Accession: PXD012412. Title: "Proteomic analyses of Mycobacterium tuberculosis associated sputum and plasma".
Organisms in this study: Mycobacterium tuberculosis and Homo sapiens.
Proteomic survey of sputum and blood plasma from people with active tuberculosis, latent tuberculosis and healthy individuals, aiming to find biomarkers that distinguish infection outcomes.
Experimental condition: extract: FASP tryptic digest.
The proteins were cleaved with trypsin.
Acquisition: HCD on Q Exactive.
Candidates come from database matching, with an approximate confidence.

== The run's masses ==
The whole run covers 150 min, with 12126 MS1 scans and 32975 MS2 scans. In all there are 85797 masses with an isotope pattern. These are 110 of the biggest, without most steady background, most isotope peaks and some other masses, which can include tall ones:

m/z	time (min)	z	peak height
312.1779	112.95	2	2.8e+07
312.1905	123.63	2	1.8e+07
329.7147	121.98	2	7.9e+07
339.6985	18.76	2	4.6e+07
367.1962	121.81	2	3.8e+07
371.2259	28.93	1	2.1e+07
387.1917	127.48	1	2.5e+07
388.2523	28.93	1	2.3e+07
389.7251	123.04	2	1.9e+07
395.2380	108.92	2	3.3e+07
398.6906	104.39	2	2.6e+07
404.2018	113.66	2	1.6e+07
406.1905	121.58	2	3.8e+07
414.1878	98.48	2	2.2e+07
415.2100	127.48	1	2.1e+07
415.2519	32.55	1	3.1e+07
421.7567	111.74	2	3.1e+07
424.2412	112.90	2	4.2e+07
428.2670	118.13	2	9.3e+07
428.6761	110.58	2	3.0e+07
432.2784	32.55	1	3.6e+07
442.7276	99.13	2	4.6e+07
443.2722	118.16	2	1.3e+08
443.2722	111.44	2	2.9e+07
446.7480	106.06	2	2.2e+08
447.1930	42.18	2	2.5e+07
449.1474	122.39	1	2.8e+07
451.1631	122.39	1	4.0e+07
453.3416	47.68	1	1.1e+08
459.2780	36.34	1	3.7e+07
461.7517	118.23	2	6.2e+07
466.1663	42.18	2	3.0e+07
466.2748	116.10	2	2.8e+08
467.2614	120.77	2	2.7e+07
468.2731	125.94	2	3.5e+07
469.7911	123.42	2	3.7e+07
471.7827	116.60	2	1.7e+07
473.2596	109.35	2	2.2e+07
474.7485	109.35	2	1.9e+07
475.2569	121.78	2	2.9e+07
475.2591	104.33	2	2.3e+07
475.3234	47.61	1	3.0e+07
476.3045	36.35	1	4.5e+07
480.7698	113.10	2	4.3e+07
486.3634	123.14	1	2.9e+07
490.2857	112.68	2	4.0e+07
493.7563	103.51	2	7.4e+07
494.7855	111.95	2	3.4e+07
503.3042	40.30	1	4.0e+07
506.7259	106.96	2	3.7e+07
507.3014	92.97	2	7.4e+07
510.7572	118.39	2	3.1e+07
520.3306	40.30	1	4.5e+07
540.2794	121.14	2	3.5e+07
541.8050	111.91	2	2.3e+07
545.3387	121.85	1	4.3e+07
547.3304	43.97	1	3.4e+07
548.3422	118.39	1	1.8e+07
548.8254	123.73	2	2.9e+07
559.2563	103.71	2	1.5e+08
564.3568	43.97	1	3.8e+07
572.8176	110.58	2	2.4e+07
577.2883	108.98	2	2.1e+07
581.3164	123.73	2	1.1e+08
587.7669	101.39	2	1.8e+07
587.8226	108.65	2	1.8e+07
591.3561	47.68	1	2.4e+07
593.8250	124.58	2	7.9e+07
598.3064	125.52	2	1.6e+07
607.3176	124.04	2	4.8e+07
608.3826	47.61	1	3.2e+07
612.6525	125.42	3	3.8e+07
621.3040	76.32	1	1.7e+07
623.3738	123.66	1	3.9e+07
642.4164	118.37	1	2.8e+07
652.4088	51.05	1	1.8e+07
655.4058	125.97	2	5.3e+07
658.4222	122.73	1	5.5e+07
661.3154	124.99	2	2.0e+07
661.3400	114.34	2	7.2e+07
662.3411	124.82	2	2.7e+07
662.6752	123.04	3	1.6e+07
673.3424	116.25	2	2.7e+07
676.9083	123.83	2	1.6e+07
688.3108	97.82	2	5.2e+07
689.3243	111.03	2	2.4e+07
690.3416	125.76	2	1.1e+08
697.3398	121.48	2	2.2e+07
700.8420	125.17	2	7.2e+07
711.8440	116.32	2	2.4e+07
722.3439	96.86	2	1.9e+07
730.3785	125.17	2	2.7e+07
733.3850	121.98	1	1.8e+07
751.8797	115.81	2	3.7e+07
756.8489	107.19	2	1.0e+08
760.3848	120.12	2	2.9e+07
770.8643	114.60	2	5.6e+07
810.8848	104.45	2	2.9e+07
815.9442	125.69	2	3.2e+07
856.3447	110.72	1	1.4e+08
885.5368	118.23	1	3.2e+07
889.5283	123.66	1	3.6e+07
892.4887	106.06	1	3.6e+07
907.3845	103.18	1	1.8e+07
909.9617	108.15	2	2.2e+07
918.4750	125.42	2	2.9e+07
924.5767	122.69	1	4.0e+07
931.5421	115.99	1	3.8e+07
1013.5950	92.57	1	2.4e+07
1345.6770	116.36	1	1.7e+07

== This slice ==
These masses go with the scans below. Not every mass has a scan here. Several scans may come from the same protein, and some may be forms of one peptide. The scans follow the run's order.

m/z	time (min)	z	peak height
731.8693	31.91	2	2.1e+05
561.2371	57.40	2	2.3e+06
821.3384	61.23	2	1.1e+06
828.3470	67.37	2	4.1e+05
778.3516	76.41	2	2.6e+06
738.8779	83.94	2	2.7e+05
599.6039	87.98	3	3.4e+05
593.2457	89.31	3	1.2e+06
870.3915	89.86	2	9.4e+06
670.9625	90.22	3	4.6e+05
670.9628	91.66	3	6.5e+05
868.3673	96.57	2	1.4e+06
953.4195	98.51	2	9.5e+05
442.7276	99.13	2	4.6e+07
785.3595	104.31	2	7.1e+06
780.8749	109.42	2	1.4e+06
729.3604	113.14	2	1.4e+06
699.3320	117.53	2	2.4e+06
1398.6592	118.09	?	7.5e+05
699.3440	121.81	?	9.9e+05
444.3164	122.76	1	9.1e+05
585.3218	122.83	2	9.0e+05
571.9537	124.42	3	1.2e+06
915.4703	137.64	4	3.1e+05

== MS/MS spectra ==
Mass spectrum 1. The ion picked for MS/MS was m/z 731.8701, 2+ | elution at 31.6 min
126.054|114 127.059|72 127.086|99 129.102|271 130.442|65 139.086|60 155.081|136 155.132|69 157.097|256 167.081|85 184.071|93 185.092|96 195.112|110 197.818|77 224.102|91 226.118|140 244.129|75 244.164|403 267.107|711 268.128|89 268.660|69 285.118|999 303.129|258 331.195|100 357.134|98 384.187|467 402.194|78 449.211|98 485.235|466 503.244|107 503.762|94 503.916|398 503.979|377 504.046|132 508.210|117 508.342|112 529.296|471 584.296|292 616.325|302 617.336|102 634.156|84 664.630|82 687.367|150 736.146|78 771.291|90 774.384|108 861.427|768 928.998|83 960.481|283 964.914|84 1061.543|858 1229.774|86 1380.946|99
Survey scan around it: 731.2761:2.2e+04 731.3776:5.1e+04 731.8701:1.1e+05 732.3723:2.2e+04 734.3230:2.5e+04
Best hit: (carb)-GTTVTVSSASPTSPK, probability 85%
Assignments: 285.118: b3-H2O, 1061.543: y11, 861.427: y9, 529.296: y5, 384.187: b4-H2O, 485.235: b5-H2O, 244.164: y2, 616.325: y6, 584.296: b6-H2O, 960.481: y10, 129.102: y1-H2O, 303.129: b3, 157.097: internal-SP-CO, 687.367: y7, 774.384: y8, 503.244: b5, 331.195: y3, 185.092: internal-SP, 184.071: b2-H2O, 167.081: internal-SP-H2O, 402.194: b4

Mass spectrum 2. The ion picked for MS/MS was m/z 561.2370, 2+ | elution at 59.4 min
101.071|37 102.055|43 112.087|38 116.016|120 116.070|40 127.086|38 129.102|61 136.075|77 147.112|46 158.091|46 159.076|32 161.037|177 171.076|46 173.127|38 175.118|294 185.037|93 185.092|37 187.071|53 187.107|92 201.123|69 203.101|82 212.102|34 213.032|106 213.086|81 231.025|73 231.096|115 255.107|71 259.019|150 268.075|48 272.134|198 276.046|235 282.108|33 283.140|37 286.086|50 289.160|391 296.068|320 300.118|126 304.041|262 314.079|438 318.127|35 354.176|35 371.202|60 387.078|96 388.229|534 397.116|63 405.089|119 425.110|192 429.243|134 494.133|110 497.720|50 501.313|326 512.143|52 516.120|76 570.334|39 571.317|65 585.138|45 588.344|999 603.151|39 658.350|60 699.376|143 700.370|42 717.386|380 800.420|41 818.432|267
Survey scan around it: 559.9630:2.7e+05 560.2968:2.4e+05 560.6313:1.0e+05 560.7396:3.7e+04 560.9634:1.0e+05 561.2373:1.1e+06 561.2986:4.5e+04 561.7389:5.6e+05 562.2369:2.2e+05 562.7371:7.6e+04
Best hit: no confident match

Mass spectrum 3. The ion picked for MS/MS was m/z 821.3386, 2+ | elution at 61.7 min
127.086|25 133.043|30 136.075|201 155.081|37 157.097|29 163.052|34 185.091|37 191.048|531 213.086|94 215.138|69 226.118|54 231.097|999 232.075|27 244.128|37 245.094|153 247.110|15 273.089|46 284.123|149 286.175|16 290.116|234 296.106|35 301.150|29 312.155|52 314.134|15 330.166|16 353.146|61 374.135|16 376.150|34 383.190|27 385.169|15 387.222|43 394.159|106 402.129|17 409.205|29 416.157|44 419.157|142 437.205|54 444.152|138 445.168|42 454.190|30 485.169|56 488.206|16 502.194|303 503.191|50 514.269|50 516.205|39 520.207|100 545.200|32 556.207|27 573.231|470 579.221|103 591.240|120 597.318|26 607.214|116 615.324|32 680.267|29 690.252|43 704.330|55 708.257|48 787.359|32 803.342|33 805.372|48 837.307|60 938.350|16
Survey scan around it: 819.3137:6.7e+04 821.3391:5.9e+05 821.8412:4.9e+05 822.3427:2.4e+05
Best hit: (carb)-M(ox)VETALTPDAC(cam)YPD, probability 90%
Assignments: 231.097: y2, 191.048: b1, 573.231: b5-H2O, 502.194: b4-H2O, 290.116: b2, 136.075: imm Y, 284.123: internal-PDA, 419.157: b3, 444.152: internal-PDAC(cam), 591.240: b5, 607.214: y5-H2O, 394.159: y3, 520.207: b4, 213.086: y2-H2O, 215.138: internal-LT, 837.307: y7, 704.330: b6, 226.118: b2-CH4SO, 312.155: internal-VET-H2O, 805.372: b7, 387.222: internal-TALT, 163.052: a1, 376.150: y3-H2O, 787.359: b7-H2O, 133.043: imm C(cam), 232.075: internal-AC(cam), 330.166: internal-VET, 286.175: internal-TAL, 938.350: y8, 385.169: internal-TPDA, 314.134: internal-TPD

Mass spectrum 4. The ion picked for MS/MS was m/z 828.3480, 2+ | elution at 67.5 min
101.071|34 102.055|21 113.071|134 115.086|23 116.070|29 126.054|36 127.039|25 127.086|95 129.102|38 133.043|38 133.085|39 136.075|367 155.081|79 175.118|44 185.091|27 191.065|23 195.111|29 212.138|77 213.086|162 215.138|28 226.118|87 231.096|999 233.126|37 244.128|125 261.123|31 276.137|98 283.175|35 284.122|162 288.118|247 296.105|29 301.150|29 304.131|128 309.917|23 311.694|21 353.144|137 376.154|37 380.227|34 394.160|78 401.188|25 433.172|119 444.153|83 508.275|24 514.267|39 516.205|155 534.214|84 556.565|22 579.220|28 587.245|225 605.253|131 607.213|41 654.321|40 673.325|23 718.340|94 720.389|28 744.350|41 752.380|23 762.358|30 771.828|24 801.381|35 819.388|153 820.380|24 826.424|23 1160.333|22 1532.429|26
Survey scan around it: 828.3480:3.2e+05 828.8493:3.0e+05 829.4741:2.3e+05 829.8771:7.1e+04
Compared with scan 3, the neutral mass is about 14.02 Da heavier. Recurring here: that scan's y2 and y3. Shifted by that mass: scan 3's b2 to 304.131, b3 to 433.172, b4 to 534.214, b5 to 605.253, b6 to 718.340.
Best hit: (cam)-M(ox)VETALTPDAC(cam)YPD, probability 75%
Assignments: 231.096: y2, 136.075: imm Y, 587.245: b5-H2O, 284.122: internal-PDA, 213.086: y2-H2O, 516.205: b4-H2O, 819.388: b7, 605.253: b5, 304.131: b2, 433.172: b3, 276.137: a2, 718.340: b6, 534.214: b4, 444.153: internal-PDAC(cam), 394.160: y3, 607.213: y5-H2O, 133.043: imm C(cam), 233.126: internal-YP-CO, 801.381: b7-H2O, 261.123: internal-YP, 215.138: internal-LT, 102.055: imm E

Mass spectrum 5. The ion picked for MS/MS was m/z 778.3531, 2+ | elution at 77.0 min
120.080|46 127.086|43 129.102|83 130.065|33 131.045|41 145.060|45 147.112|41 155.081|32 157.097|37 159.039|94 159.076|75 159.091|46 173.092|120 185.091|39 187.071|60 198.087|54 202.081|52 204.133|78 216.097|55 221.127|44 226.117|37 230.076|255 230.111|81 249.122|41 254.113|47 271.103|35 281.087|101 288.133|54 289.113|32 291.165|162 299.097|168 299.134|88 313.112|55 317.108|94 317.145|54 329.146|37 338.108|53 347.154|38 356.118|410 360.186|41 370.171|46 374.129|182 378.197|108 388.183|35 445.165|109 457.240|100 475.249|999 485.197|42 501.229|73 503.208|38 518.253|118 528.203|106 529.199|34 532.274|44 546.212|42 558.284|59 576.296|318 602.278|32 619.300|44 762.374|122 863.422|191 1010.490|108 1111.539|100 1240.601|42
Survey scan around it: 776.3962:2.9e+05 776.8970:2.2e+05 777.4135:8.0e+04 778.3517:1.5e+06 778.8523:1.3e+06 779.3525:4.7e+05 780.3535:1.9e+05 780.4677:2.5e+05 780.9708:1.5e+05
Best hit: (carb)-DASGATFTWTPSSGK, probability 90%
Assignments: 475.249: y5, 356.118: b4-H2O, 576.296: y6, 230.076: b2, 863.422: y8, 374.129: b4, 299.097: b3-H2O, 291.165: y3, 762.374: y7, 173.092: internal-AT, 445.165: b5, 1010.490: y9, 378.197: y4, 528.203: b6-H2O, 457.240: y5-H2O, 1111.539: y10, 317.108: b3, 159.039: b1, 129.102: y1-H2O, 230.111: internal-GAT, 204.133: y2, 159.076: internal-AS, 558.284: y6-H2O, 216.097: internal-ASG, 288.133: internal-TW, 317.145: internal-SGAT, 198.087: internal-ASG-H2O, 202.081: a2, 120.080: imm F, 159.091: imm W, 145.060: internal-SG, 221.127: internal-TF-CO, 546.212: b6, 131.045: a1, 249.122: internal-TF, 147.112: y1, 360.186: y4-H2O, 185.091: internal-PS, 329.146: internal-PSSG, 157.097: internal-PS-CO, 289.113: a3, 155.081: internal-AT-H2O

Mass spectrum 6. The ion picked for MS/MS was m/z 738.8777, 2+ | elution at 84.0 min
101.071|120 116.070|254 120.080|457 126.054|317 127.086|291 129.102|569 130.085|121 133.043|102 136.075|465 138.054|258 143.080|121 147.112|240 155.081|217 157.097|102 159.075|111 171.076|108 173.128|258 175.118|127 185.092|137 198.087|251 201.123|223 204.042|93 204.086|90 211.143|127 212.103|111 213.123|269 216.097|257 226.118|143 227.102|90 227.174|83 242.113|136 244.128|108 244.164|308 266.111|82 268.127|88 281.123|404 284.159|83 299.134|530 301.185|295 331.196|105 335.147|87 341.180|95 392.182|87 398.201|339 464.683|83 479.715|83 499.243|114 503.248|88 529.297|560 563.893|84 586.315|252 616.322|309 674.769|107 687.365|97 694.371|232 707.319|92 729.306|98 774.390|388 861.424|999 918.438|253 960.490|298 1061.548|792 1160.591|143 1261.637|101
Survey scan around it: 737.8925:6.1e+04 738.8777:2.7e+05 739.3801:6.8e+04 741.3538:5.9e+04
Against scan 1, this peptide measures about 14.02 Da heavier. Recurring here: that scan's y2, y3, y5, y7, y8, y10 and y11.
Best hit: (cam)-GTTVTVSSASPTSPK, probability 65%
Assignments: 861.424: b9, 1061.548: y11, 129.102: y1-H2O, 529.297: y5, 299.134: b3-H2O, 774.390: y8, 398.201: b4-H2O, 616.322: b6, 244.164: y2, 960.490: y10, 173.128: internal-TV-CO, 216.097: b2, 198.087: b2-H2O, 147.112: y1, 201.123: internal-TV, 1160.591: y12, 185.092: internal-SP, 130.085: y1-NH3, 499.243: b5-H2O, 159.075: internal-SA, 331.196: y3, 157.097: internal-SP-CO, 1261.637: y13, 687.365: y7

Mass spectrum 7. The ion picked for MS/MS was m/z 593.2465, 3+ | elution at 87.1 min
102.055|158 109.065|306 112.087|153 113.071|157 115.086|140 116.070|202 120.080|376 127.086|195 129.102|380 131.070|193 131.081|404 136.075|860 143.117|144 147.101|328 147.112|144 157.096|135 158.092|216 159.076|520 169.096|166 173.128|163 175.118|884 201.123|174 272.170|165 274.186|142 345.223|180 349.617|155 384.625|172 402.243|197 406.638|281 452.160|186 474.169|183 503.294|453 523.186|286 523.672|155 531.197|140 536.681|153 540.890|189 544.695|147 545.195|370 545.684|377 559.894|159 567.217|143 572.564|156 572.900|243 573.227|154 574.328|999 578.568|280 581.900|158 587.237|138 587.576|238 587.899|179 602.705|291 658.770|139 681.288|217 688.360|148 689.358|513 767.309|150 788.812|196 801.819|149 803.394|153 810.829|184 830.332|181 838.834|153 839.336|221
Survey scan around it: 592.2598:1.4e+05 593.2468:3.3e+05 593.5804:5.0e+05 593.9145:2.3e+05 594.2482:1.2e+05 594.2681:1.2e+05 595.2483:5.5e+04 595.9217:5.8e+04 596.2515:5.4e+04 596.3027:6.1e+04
Best hit: TGSGDIENYNDATQVR and a calcium ion in place of two protons (+37.947 Da), position not fixed by the fragments, probability 90%
Assignments: 574.328: y5, 175.118: y1, 136.075: imm Y, 159.076: b2, 689.358: y6, 503.294: y4, 131.081: a2, 587.576: precursor-NH3^3, 839.336: y15^2+i, 158.092: y1-NH3, 402.243: y3, 830.332: y15-NH3^2, 102.055: imm E, 803.394: y7, 112.087: imm R-NH3, 838.834: y15^2, 801.819: y14-NH3^2, 274.186: y2, 587.237: precursor-H2O^3

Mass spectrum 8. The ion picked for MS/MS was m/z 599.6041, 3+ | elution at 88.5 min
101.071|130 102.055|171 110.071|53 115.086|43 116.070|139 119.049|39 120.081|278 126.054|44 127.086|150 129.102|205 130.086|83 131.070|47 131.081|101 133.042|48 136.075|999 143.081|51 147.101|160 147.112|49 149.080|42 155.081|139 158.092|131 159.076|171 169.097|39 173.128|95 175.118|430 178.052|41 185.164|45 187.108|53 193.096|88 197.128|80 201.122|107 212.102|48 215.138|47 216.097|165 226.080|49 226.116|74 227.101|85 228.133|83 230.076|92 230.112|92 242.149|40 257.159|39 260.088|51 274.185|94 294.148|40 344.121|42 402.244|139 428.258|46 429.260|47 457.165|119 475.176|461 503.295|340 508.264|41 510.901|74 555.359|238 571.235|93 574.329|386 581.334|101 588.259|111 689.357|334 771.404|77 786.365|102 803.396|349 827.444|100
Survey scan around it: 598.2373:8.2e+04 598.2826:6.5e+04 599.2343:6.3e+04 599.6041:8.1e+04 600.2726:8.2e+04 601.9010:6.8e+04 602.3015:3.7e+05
Compared with scan 7, the neutral mass is about 19.07 Da heavier. Recurring here: that scan's y1, y2, y3, y4, y5, y6 and y7.
Best hit: (cam)-TGSGDIENYNDATQVR, probability 80%
Assignments: 136.075: imm Y, 475.176: b5, 175.118: y1, 574.329: y5, 803.396: y7, 503.295: y4, 689.357: y6, 159.076: b1, 102.055: imm E, 216.097: b2, 402.244: y3, 158.092: y1-NH3, 101.071: imm Q, 457.165: b5-H2O, 588.259: b6, 786.365: y7-NH3, 131.081: a1, 274.185: y2, 230.112: internal-TQ, 230.076: internal-ND, 228.133: internal-QV, 260.088: internal-SGD, 212.102: internal-TQ-H2O, 257.159: y2-NH3

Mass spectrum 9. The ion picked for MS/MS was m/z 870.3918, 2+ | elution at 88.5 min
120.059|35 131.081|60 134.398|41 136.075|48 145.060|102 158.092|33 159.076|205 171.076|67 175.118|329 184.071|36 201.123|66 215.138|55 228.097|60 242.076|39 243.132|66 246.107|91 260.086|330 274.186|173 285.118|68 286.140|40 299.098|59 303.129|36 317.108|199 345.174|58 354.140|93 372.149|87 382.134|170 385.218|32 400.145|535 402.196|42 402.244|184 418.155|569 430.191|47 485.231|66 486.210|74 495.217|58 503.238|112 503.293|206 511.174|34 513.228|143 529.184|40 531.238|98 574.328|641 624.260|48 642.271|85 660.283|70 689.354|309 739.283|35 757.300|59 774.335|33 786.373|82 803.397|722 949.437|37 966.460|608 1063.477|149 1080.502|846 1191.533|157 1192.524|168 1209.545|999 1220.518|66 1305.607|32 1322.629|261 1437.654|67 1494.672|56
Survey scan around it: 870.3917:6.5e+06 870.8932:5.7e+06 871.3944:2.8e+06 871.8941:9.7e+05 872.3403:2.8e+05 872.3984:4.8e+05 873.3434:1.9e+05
Compared with scan 7, the neutral mass is about 37.95 Da lighter. Shared peaks include scan 7's b2, y1, y2, y3, y4, y5, y6 and y7.
Best hit: TGSGDIENYNDATQVR, probability 99%
Assignments: 1209.545: y10, 1080.502: y9, 803.397: y7, 574.328: y5, 966.460: y8, 418.155: b5, 400.145: b5-H2O, 260.086: internal-SGD, 175.118: y1, 689.354: y6, 1322.629: y11, 503.293: y4, 159.076: b2, 317.108: internal-GSGD, 402.244: y3, 274.186: y2, 1192.524: y10-NH3, 1191.533: y10-H2O, 1063.477: y9-NH3, 513.228: b6-H2O, 145.060: internal-GS, 531.238: b6, 246.107: b3, 642.271: b7-H2O, 786.373: y7-NH3, 660.283: b7, 285.118: b4-H2O, 1437.654: y12, 243.132: internal-IE, 131.081: a2, 228.097: b3-H2O, 757.300: b8-NH3, 1494.672: y13, 215.138: internal-IE-CO, 136.075: imm Y, 286.140: internal-GDI, 242.076: internal-SGD-H2O, 949.437: y8-NH3, 303.129: b4, 158.092: y1-NH3, 385.218: y3-NH3, 1305.607: y11-NH3

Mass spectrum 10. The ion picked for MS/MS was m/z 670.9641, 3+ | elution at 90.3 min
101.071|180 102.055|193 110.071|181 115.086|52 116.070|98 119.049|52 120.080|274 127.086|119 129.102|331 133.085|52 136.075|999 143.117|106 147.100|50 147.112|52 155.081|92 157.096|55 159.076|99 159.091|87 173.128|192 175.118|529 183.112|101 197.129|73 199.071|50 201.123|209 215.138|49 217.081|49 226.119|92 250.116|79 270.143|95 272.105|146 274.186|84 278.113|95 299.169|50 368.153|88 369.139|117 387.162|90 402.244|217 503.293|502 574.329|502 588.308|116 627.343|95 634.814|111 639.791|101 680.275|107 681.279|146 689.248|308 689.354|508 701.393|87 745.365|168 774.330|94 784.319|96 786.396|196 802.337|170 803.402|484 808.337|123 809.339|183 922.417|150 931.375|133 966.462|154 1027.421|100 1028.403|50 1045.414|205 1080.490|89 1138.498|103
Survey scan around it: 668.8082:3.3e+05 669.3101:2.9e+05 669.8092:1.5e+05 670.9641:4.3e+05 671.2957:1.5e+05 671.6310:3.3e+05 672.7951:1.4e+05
Against scan 9, this peptide measures about 271.10 Da heavier. Recurring here: scan 9's y2, y3, y4, y5, y6, y7, y8 and y9. Moved by the same mass: that scan's b5 to 689.248 (b7 here), b6 to 802.337 (b8 here), b7 to 931.375 (b9 here).
Best hit: C(pyrocam)KTGSGDIENYNDATQVR, probability 70%
Assignments: 136.075: imm Y, 175.118: y1, 689.354: y6, 503.293: y4, 574.329: y5, 803.402: y7, 689.248: b7, 402.244: y3, 1045.414: b10, 102.055: imm E, 101.071: imm Q, 802.337: b8, 966.462: y8, 272.105: b2, 931.375: b9, 1027.421: b10-H2O, 159.076: internal-TG, 784.319: b8-H2O, 278.113: internal-NY, 1080.490: y9, 274.186: y2, 250.116: internal-NY-CO, 1028.403: b10-NH3

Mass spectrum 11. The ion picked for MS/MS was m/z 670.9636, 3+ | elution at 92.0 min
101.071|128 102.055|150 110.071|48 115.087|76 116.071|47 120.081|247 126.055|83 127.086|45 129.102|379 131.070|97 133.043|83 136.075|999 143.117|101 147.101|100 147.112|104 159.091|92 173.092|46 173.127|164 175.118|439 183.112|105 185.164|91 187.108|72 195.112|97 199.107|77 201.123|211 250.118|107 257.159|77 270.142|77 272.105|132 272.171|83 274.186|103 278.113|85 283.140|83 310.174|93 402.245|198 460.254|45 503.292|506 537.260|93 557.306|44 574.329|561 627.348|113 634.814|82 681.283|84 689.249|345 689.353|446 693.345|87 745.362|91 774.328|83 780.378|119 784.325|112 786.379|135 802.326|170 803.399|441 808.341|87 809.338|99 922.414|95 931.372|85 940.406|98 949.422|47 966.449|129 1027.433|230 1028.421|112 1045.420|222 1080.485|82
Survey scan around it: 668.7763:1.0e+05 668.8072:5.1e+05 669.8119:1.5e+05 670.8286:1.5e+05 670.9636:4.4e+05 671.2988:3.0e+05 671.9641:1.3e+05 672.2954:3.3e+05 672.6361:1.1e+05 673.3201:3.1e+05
Compared with scan 9, the neutral mass is about 271.10 Da heavier. Recurring here: that scan's y2, y3, y4, y5, y6, y7, y8 and y9. Moved by the same mass: that scan's b5 to 689.249 (b7 here), b6 to 802.326 (b8 here), b7 to 931.372 (b9 here).
Best hit: C(pyrocam)KTGSGDIENYNDATQVR, probability 75%
Assignments: 136.075: imm Y, 574.329: y5, 503.292: y4, 689.353: y6, 803.399: y7, 175.118: y1, 689.249: b7, 1045.420: b10, 402.245: y3, 802.326: b8, 102.055: imm E, 786.379: y7-NH3, 272.105: b2, 966.449: y8, 101.071: imm Q, 784.325: b8-H2O, 250.118: internal-NY-CO, 274.186: y2, 278.113: internal-NY, 931.372: b9, 1080.485: y9, 257.159: y2-NH3, 949.422: y8-NH3, 173.092: internal-AT, 557.306: y5-NH3

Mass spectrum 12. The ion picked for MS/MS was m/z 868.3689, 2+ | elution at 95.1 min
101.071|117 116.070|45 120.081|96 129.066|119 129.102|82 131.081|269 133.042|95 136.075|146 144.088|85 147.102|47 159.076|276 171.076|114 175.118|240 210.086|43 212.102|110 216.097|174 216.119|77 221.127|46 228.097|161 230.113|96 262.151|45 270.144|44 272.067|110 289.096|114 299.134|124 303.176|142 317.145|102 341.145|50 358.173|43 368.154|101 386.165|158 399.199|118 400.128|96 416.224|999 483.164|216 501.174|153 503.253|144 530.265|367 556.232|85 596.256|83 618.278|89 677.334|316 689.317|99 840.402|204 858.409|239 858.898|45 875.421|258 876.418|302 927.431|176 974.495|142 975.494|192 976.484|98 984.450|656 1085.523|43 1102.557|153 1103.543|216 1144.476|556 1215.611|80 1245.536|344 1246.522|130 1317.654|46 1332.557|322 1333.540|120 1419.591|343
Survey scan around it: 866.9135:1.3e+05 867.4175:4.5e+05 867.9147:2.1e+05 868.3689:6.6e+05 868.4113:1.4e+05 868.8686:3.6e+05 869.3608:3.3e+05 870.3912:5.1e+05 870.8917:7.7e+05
Best hit: SAGTSSTC(cam)GSYFNPGSR, probability 99%
Assignments: 416.224: y4, 984.450: y9, 1144.476: y10, 530.265: y5, 1245.536: y11, 1419.591: y13, 1332.557: y12, 677.334: y6, 159.076: b2, 131.081: a2, 175.118: y1, 840.402: y7, 927.431: y8, 216.097: b3, 386.165: b5-H2O, 136.075: imm Y, 299.134: b4-H2O, 129.066: internal-AG, 399.199: y4-NH3, 101.071: internal-AG-CO, 212.102: internal-NP, 317.145: b4, 230.113: internal-AGT, 120.081: imm F, 133.042: imm C(cam), 262.151: y2

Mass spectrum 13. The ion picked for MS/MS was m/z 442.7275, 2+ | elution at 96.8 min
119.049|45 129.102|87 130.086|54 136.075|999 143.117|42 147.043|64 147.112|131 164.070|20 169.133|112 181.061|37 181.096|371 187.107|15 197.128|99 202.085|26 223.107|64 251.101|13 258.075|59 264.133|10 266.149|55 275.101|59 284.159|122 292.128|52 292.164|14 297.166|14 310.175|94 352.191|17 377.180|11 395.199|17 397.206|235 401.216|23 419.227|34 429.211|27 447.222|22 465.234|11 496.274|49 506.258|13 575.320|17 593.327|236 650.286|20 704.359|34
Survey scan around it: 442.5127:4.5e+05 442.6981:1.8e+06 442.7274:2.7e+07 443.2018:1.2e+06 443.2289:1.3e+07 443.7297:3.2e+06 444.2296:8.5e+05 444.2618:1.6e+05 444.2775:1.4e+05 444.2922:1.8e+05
Best hit: YQPVSYK, probability 99%
Assignments: 136.075: imm Y, 593.327: y5, 397.206: y3, 147.112: y1, 284.159: internal-PVS, 169.133: internal-PV-CO, 197.128: internal-PV, 310.175: y2, 129.102: y1-H2O, 223.107: internal-SY-CO, 275.101: b2-NH3, 266.149: internal-PVS-H2O, 130.086: y1-NH3, 292.128: b2, 496.274: y4, 704.359: y6-NH3, 447.222: internal-PVSY, 352.191: y6-H2O^2, 575.320: y5-H2O, 187.107: internal-VS, 292.164: y2-H2O, 297.166: y5^2, 251.101: internal-SY, 264.133: a2

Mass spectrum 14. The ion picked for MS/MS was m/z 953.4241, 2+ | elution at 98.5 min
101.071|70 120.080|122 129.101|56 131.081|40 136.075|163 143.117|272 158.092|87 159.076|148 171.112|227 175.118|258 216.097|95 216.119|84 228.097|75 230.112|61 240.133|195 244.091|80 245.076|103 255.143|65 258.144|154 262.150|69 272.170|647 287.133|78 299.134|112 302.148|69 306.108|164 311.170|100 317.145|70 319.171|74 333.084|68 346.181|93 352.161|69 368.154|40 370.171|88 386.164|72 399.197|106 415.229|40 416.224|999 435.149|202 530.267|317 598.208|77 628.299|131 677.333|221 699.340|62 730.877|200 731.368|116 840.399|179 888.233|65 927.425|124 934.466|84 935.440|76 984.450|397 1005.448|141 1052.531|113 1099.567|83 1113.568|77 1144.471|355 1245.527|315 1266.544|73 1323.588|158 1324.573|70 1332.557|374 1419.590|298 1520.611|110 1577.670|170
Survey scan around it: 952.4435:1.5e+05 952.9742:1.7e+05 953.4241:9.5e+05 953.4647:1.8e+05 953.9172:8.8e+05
Compared with scan 12, the neutral mass is about 170.11 Da heavier. Recurring here: scan 12's y6, y7, y8, y9, y10, y11, y12 and y13.
Best hit: AVSAGTSSTC(cam)GSYFNPGSR, probability 99%
Assignments: 416.224: y4, 984.450: y9, 1332.557: y12, 1144.471: y10, 530.267: y5, 1245.527: y11, 1419.590: y13, 143.117: a2, 175.118: y1, 171.112: b2, 677.333: y6, 240.133: b3-H2O, 840.399: y7, 1577.670: y15, 136.075: imm Y, 258.144: b3, 159.076: internal-SA, 927.425: y8, 120.080: imm F, 399.197: y4-NH3, 311.170: b4-H2O, 216.097: internal-SAG, 158.092: y1-NH3, 319.171: y3, 317.145: internal-SAGT, 302.148: y3-NH3, 262.150: y2, 230.112: internal-AGT, 131.081: internal-SA-CO

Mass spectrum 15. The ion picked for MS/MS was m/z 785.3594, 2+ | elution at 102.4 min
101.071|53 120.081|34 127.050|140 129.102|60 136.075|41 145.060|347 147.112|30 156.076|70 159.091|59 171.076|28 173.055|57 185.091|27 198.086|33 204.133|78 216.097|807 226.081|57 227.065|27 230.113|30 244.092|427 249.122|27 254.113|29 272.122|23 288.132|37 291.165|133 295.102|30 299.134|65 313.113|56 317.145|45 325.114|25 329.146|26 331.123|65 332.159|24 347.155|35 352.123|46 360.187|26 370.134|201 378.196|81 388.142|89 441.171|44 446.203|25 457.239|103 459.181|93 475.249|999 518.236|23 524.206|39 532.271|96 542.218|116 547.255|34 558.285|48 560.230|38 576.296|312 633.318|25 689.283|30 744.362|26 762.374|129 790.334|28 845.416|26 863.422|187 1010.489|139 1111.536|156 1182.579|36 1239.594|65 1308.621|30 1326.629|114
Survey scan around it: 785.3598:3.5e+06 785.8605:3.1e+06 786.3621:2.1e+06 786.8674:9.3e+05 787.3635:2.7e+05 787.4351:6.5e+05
Against scan 5, this peptide measures about 14.01 Da heavier. Shared peaks include that scan's y3, y4, y5, y6, y7, y8, y9 and y10. Moved by the same mass: scan 5's b1 to 173.055, b2 to 244.092, b3 to 331.123, b4 to 388.142, b5 to 459.181.
Best hit: (cam)-DASGATFTWTPSSGK, probability 60%; or D(cam)ASGATFTWTPSSGK, probability 30%
Assignments, taking the likeliest candidate: 475.249: y5, 216.097: a2, 244.092: b2, 145.060: a1, 576.296: y6, 370.134: b4-H2O, 863.422: y8, 1111.536: y10, 1010.489: y9, 291.165: y3, 762.374: y7, 542.218: b6-H2O, 1326.629: y13, 457.239: y5-H2O, 459.181: b5, 388.142: b4, 378.196: y4, 204.133: y2, 331.123: b3, 1239.594: y12, 129.102: y1-H2O, 159.091: imm W, 173.055: b1, 226.081: b2-H2O, 313.113: b3-H2O, 558.285: y6-H2O, 317.145: internal-SGAT, 441.171: b5-H2O, 560.230: b6, 288.132: internal-TW, 1182.579: y11, 120.081: imm F, 1308.621: y13-H2O, 689.283: b7-H2O, 147.112: y1, 230.113: internal-GAT, 254.113: internal-PSS-H2O, 790.334: b8-H2O, 249.122: internal-TF, 185.091: internal-PS, 845.416: y8-H2O, 329.146: internal-PSSG, 360.187: y4-H2O, 744.362: y7-H2O, 272.122: internal-PSS

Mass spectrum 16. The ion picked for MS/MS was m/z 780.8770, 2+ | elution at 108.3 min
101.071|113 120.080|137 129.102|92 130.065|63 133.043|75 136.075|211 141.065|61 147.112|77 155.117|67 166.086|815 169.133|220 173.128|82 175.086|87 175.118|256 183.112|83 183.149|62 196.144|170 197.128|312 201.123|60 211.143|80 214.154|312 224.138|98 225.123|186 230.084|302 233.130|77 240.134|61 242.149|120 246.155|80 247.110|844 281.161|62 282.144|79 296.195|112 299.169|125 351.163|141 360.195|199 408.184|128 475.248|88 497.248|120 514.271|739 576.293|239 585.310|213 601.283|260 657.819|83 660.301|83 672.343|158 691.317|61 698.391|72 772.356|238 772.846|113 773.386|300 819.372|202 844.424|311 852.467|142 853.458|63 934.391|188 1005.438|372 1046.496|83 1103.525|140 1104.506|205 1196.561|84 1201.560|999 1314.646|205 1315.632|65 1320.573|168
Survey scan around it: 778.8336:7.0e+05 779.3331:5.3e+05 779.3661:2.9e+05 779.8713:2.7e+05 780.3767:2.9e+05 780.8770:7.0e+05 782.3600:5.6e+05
Best hit: VM(ox)LPVADQDQC(cam)IR, probability 99%
Assignments: 1201.560: y10, 247.110: b2, 1005.438: y8, 601.283: y10^2, 175.118: y1, 576.293: y4, 772.356: precursor-NH3^2, 1314.646: y11, 1104.506: y9, 819.372: y6, 360.195: b3, 101.071: imm Q, 296.195: b3-CH4SO, 183.112: b2-CH4SO, 657.819: y11^2, 133.043: imm C(cam), 691.317: y5

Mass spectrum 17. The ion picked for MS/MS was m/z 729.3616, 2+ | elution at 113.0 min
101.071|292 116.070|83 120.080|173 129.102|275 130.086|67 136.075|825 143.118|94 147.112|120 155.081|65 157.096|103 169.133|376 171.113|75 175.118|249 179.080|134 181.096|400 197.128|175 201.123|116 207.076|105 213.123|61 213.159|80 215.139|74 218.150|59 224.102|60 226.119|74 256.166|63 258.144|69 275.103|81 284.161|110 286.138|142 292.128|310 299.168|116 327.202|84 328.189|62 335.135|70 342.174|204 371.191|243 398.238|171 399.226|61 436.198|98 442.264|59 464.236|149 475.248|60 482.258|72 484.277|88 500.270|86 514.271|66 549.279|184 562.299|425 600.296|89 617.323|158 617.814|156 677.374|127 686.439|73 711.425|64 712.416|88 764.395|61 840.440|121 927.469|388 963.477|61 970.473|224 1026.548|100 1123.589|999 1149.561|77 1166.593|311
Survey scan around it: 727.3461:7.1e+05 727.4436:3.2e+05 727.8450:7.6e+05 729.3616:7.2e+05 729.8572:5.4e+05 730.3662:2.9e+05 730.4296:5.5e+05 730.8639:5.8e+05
Best hit: unknown

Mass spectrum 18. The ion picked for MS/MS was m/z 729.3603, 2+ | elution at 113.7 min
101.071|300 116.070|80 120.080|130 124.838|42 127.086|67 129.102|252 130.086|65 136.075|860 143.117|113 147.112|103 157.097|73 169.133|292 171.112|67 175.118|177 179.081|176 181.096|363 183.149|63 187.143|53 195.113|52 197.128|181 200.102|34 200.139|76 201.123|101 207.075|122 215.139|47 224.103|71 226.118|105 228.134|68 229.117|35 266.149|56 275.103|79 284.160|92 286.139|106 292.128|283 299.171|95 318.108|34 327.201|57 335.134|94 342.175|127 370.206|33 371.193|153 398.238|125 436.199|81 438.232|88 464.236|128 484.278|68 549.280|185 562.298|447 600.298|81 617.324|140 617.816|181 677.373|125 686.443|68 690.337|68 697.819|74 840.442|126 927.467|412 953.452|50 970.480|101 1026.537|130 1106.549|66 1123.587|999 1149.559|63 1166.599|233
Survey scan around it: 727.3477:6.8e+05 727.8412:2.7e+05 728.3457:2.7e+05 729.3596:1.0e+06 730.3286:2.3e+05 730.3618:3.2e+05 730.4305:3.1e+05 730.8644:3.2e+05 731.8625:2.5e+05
Best hit: none found

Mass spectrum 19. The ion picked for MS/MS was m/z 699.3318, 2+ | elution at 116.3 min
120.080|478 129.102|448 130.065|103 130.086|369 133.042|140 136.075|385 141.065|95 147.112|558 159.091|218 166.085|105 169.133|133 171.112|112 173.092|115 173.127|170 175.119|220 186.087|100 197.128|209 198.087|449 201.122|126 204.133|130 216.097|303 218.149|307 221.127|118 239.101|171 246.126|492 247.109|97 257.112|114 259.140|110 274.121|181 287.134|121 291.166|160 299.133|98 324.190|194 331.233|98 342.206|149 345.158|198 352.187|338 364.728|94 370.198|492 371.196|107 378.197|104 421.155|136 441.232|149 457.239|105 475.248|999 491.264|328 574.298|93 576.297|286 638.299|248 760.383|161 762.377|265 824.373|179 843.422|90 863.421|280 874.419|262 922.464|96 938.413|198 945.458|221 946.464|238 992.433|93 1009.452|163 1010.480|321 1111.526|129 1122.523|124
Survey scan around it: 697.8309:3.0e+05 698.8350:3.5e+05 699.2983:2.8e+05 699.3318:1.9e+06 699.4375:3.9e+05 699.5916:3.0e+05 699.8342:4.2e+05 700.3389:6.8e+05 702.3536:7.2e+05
Against scan 5, the neutral mass is about 158.04 Da lighter. Shared peaks include scan 5's y2, y3, y4, y5, y6, y7, y8 and y9.
Best hit: ASGATFTWTPSSGK, probability 90%
Assignments: 475.248: y5, 147.112: y1, 120.080: imm F, 198.087: b3-H2O, 129.102: y1-H2O, 130.086: y1-NH3, 1010.480: y9, 216.097: b3, 576.297: y6, 863.421: y8, 762.377: y7, 159.091: imm W, 291.166: y3, 204.133: y2, 287.134: b4, 259.140: a4, 457.239: y5-H2O, 378.197: y4, 141.065: b2-H2O

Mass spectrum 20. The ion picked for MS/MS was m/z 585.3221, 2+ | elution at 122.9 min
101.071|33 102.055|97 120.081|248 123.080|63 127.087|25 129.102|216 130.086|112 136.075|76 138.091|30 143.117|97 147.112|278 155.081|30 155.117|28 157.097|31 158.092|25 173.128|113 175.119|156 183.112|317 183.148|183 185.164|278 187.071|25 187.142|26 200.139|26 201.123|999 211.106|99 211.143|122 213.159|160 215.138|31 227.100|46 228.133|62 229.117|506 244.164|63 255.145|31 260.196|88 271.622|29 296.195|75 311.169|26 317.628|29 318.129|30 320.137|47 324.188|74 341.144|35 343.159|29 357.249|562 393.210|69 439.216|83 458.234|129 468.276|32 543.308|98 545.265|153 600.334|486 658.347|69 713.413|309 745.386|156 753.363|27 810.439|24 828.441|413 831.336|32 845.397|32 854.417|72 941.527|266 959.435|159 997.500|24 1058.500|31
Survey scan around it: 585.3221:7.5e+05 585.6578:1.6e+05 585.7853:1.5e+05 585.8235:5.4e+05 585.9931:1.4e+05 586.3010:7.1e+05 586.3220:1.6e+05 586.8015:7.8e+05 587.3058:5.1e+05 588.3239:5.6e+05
Best hit: EVIDLGGEPIK, probability 99%
Assignments: 201.123: a2, 357.249: y3, 229.117: b2, 600.334: y6, 828.441: y8, 713.413: y7, 147.112: y1, 185.164: internal-VI-CO, 941.527: y9, 129.102: y1-H2O, 183.148: internal-PI-CO, 213.159: internal-VI, 211.143: internal-PI, 130.086: y1-NH3, 211.106: b2-H2O, 543.308: y5, 102.055: a1, 260.196: y2, 439.216: b4-H2O, 324.188: b3-H2O, 228.133: internal-LGG, 227.100: internal-EP, 341.144: internal-GGEP, 468.276: y4-H2O, 343.159: internal-DLGG, 187.071: internal-GE, 810.439: y8-H2O

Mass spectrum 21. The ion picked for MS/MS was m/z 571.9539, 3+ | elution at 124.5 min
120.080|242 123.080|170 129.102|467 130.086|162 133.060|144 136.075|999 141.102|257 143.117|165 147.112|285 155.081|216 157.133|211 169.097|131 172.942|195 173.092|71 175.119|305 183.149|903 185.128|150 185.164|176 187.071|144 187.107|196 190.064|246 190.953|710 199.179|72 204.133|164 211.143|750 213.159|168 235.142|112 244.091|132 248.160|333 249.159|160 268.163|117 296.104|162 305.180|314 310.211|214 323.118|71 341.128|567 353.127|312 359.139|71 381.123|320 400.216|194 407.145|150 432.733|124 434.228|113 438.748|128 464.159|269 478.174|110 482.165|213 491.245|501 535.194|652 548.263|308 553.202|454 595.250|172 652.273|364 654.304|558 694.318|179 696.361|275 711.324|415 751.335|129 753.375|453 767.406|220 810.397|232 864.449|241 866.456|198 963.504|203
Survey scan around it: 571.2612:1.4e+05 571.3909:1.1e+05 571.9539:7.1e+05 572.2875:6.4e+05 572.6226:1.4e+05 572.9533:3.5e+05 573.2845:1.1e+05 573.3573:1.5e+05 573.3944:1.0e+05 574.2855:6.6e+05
Best hit: (cam)-C(cam)YTAVVPLVYGGETK, probability 75%
Assignments: 136.075: imm Y, 535.194: b4-H2O, 654.304: y6, 491.245: y5, 129.102: y1-H2O, 553.202: b4, 753.375: y7, 652.273: b5, 248.160: y2, 381.123: b2, 353.127: a2, 147.112: y1, 464.159: b3-H2O, 190.064: a1, 310.211: internal-VPL, 482.165: b3, 963.504: y9, 866.456: y8, 130.086: y1-NH3, 244.091: internal-GGE, 751.335: b6, 434.228: y4

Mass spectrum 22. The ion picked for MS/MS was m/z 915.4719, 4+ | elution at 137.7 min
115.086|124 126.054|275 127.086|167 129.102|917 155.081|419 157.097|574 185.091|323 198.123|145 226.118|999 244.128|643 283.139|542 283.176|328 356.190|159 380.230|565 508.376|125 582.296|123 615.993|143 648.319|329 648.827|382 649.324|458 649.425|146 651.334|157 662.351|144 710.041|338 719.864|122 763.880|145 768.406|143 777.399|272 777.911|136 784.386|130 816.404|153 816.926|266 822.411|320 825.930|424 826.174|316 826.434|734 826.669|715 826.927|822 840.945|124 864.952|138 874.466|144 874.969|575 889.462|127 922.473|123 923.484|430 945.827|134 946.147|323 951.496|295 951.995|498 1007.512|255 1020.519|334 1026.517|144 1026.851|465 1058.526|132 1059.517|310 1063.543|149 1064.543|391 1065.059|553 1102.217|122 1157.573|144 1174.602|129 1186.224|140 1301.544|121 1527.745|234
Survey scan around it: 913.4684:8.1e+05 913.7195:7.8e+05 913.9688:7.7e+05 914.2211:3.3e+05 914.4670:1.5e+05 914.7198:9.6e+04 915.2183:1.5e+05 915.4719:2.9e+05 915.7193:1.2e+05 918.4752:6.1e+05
Best hit: GFPC(cam)SLWVLFHFLTVQAARQNVDHSQEAAKAK at M+3, probability 60%
Assignments: 129.102: y1-H2O, 826.927: y15^2, 649.324: y12^2, 951.496: y9-H2O, 1026.517: y19^2

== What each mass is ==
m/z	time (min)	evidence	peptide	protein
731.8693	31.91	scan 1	(carb)-GTTVTVSSASPTSPK	Immunoglobulin alpha-2 heavy chain (P0DOX2)
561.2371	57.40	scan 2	unknown	-
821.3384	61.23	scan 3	(carb)-M(ox)VETALTPDAC(cam)YPD	JCHAIN
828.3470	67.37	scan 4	(cam)-M(ox)VETALTPDAC(cam)YPD (uncertain)	JCHAIN, if the peptide is right
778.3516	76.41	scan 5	(carb)-DASGATFTWTPSSGK	Immunoglobulin alpha-2 heavy chain (P0DOX2) (or a close relative)
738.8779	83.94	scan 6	(cam)-GTTVTVSSASPTSPK (uncertain)	Immunoglobulin alpha-2 heavy chain (P0DOX2), if the peptide is right
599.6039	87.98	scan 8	(cam)-TGSGDIENYNDATQVR (uncertain)	AMY1A (or a close relative), if the peptide is right
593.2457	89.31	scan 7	TGSGDIENYNDATQVR, carrying a calcium ion in place of two protons (+37.947 Da) at an undetermined site	AMY1A (or a close relative)
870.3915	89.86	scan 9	TGSGDIENYNDATQVR	AMY1A (or a close relative)
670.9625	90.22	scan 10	C(pyrocam)KTGSGDIENYNDATQVR (uncertain)	AMY1A (or a close relative), if the peptide is right
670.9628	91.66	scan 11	C(pyrocam)KTGSGDIENYNDATQVR (uncertain)	AMY1A (or a close relative), if the peptide is right
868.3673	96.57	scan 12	SAGTSSTC(cam)GSYFNPGSR	AMY1A (or a close relative)
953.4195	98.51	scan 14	AVSAGTSSTC(cam)GSYFNPGSR	AMY1A (or a close relative)
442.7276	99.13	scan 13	YQPVSYK	AMY1A (or a close relative)
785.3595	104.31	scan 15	(cam)-DASGATFTWTPSSGK (site uncertain)	Immunoglobulin alpha-2 heavy chain (P0DOX2) (or a close relative)
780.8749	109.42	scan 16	VM(ox)LPVADQDQC(cam)IR	HP
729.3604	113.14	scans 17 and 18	unknown	-
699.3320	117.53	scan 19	ASGATFTWTPSSGK	Immunoglobulin alpha-2 heavy chain (P0DOX2) (or a close relative)
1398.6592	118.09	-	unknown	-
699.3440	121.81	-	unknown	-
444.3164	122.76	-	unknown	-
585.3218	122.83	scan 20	EVIDLGGEPIK	AMY1A (or a close relative)
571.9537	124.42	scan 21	(cam)-C(cam)YTAVVPLVYGGETK (uncertain)	JCHAIN, if the peptide is right
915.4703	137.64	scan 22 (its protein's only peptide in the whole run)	GFPC(cam)SLWVLFHFLTVQAARQNVDHSQEAAKAK at M+3 (uncertain)	QSOX1, if the peptide is right (rests on one peptide)

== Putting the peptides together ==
- Scans 1, 5, 15 and 19: 3 peptides of Immunoglobulin alpha-2 heavy chain (P0DOX2). These scans cover residues 108-122 and 256-270 of its 455 residues. 2 of the peptides could also come from a close relative. Scan 6 may belong here too.
- Scans 7, 9, 12, 13, 14 and 20: 5 peptides of Alpha-amylase 1A (AMY1A, P0DUB6). These scans cover residues 77-83, 121-139, 158-173 and 248-258 of its 511 residues. Each could also come from a close relative. Scans 8, 10 and 11 may belong here too.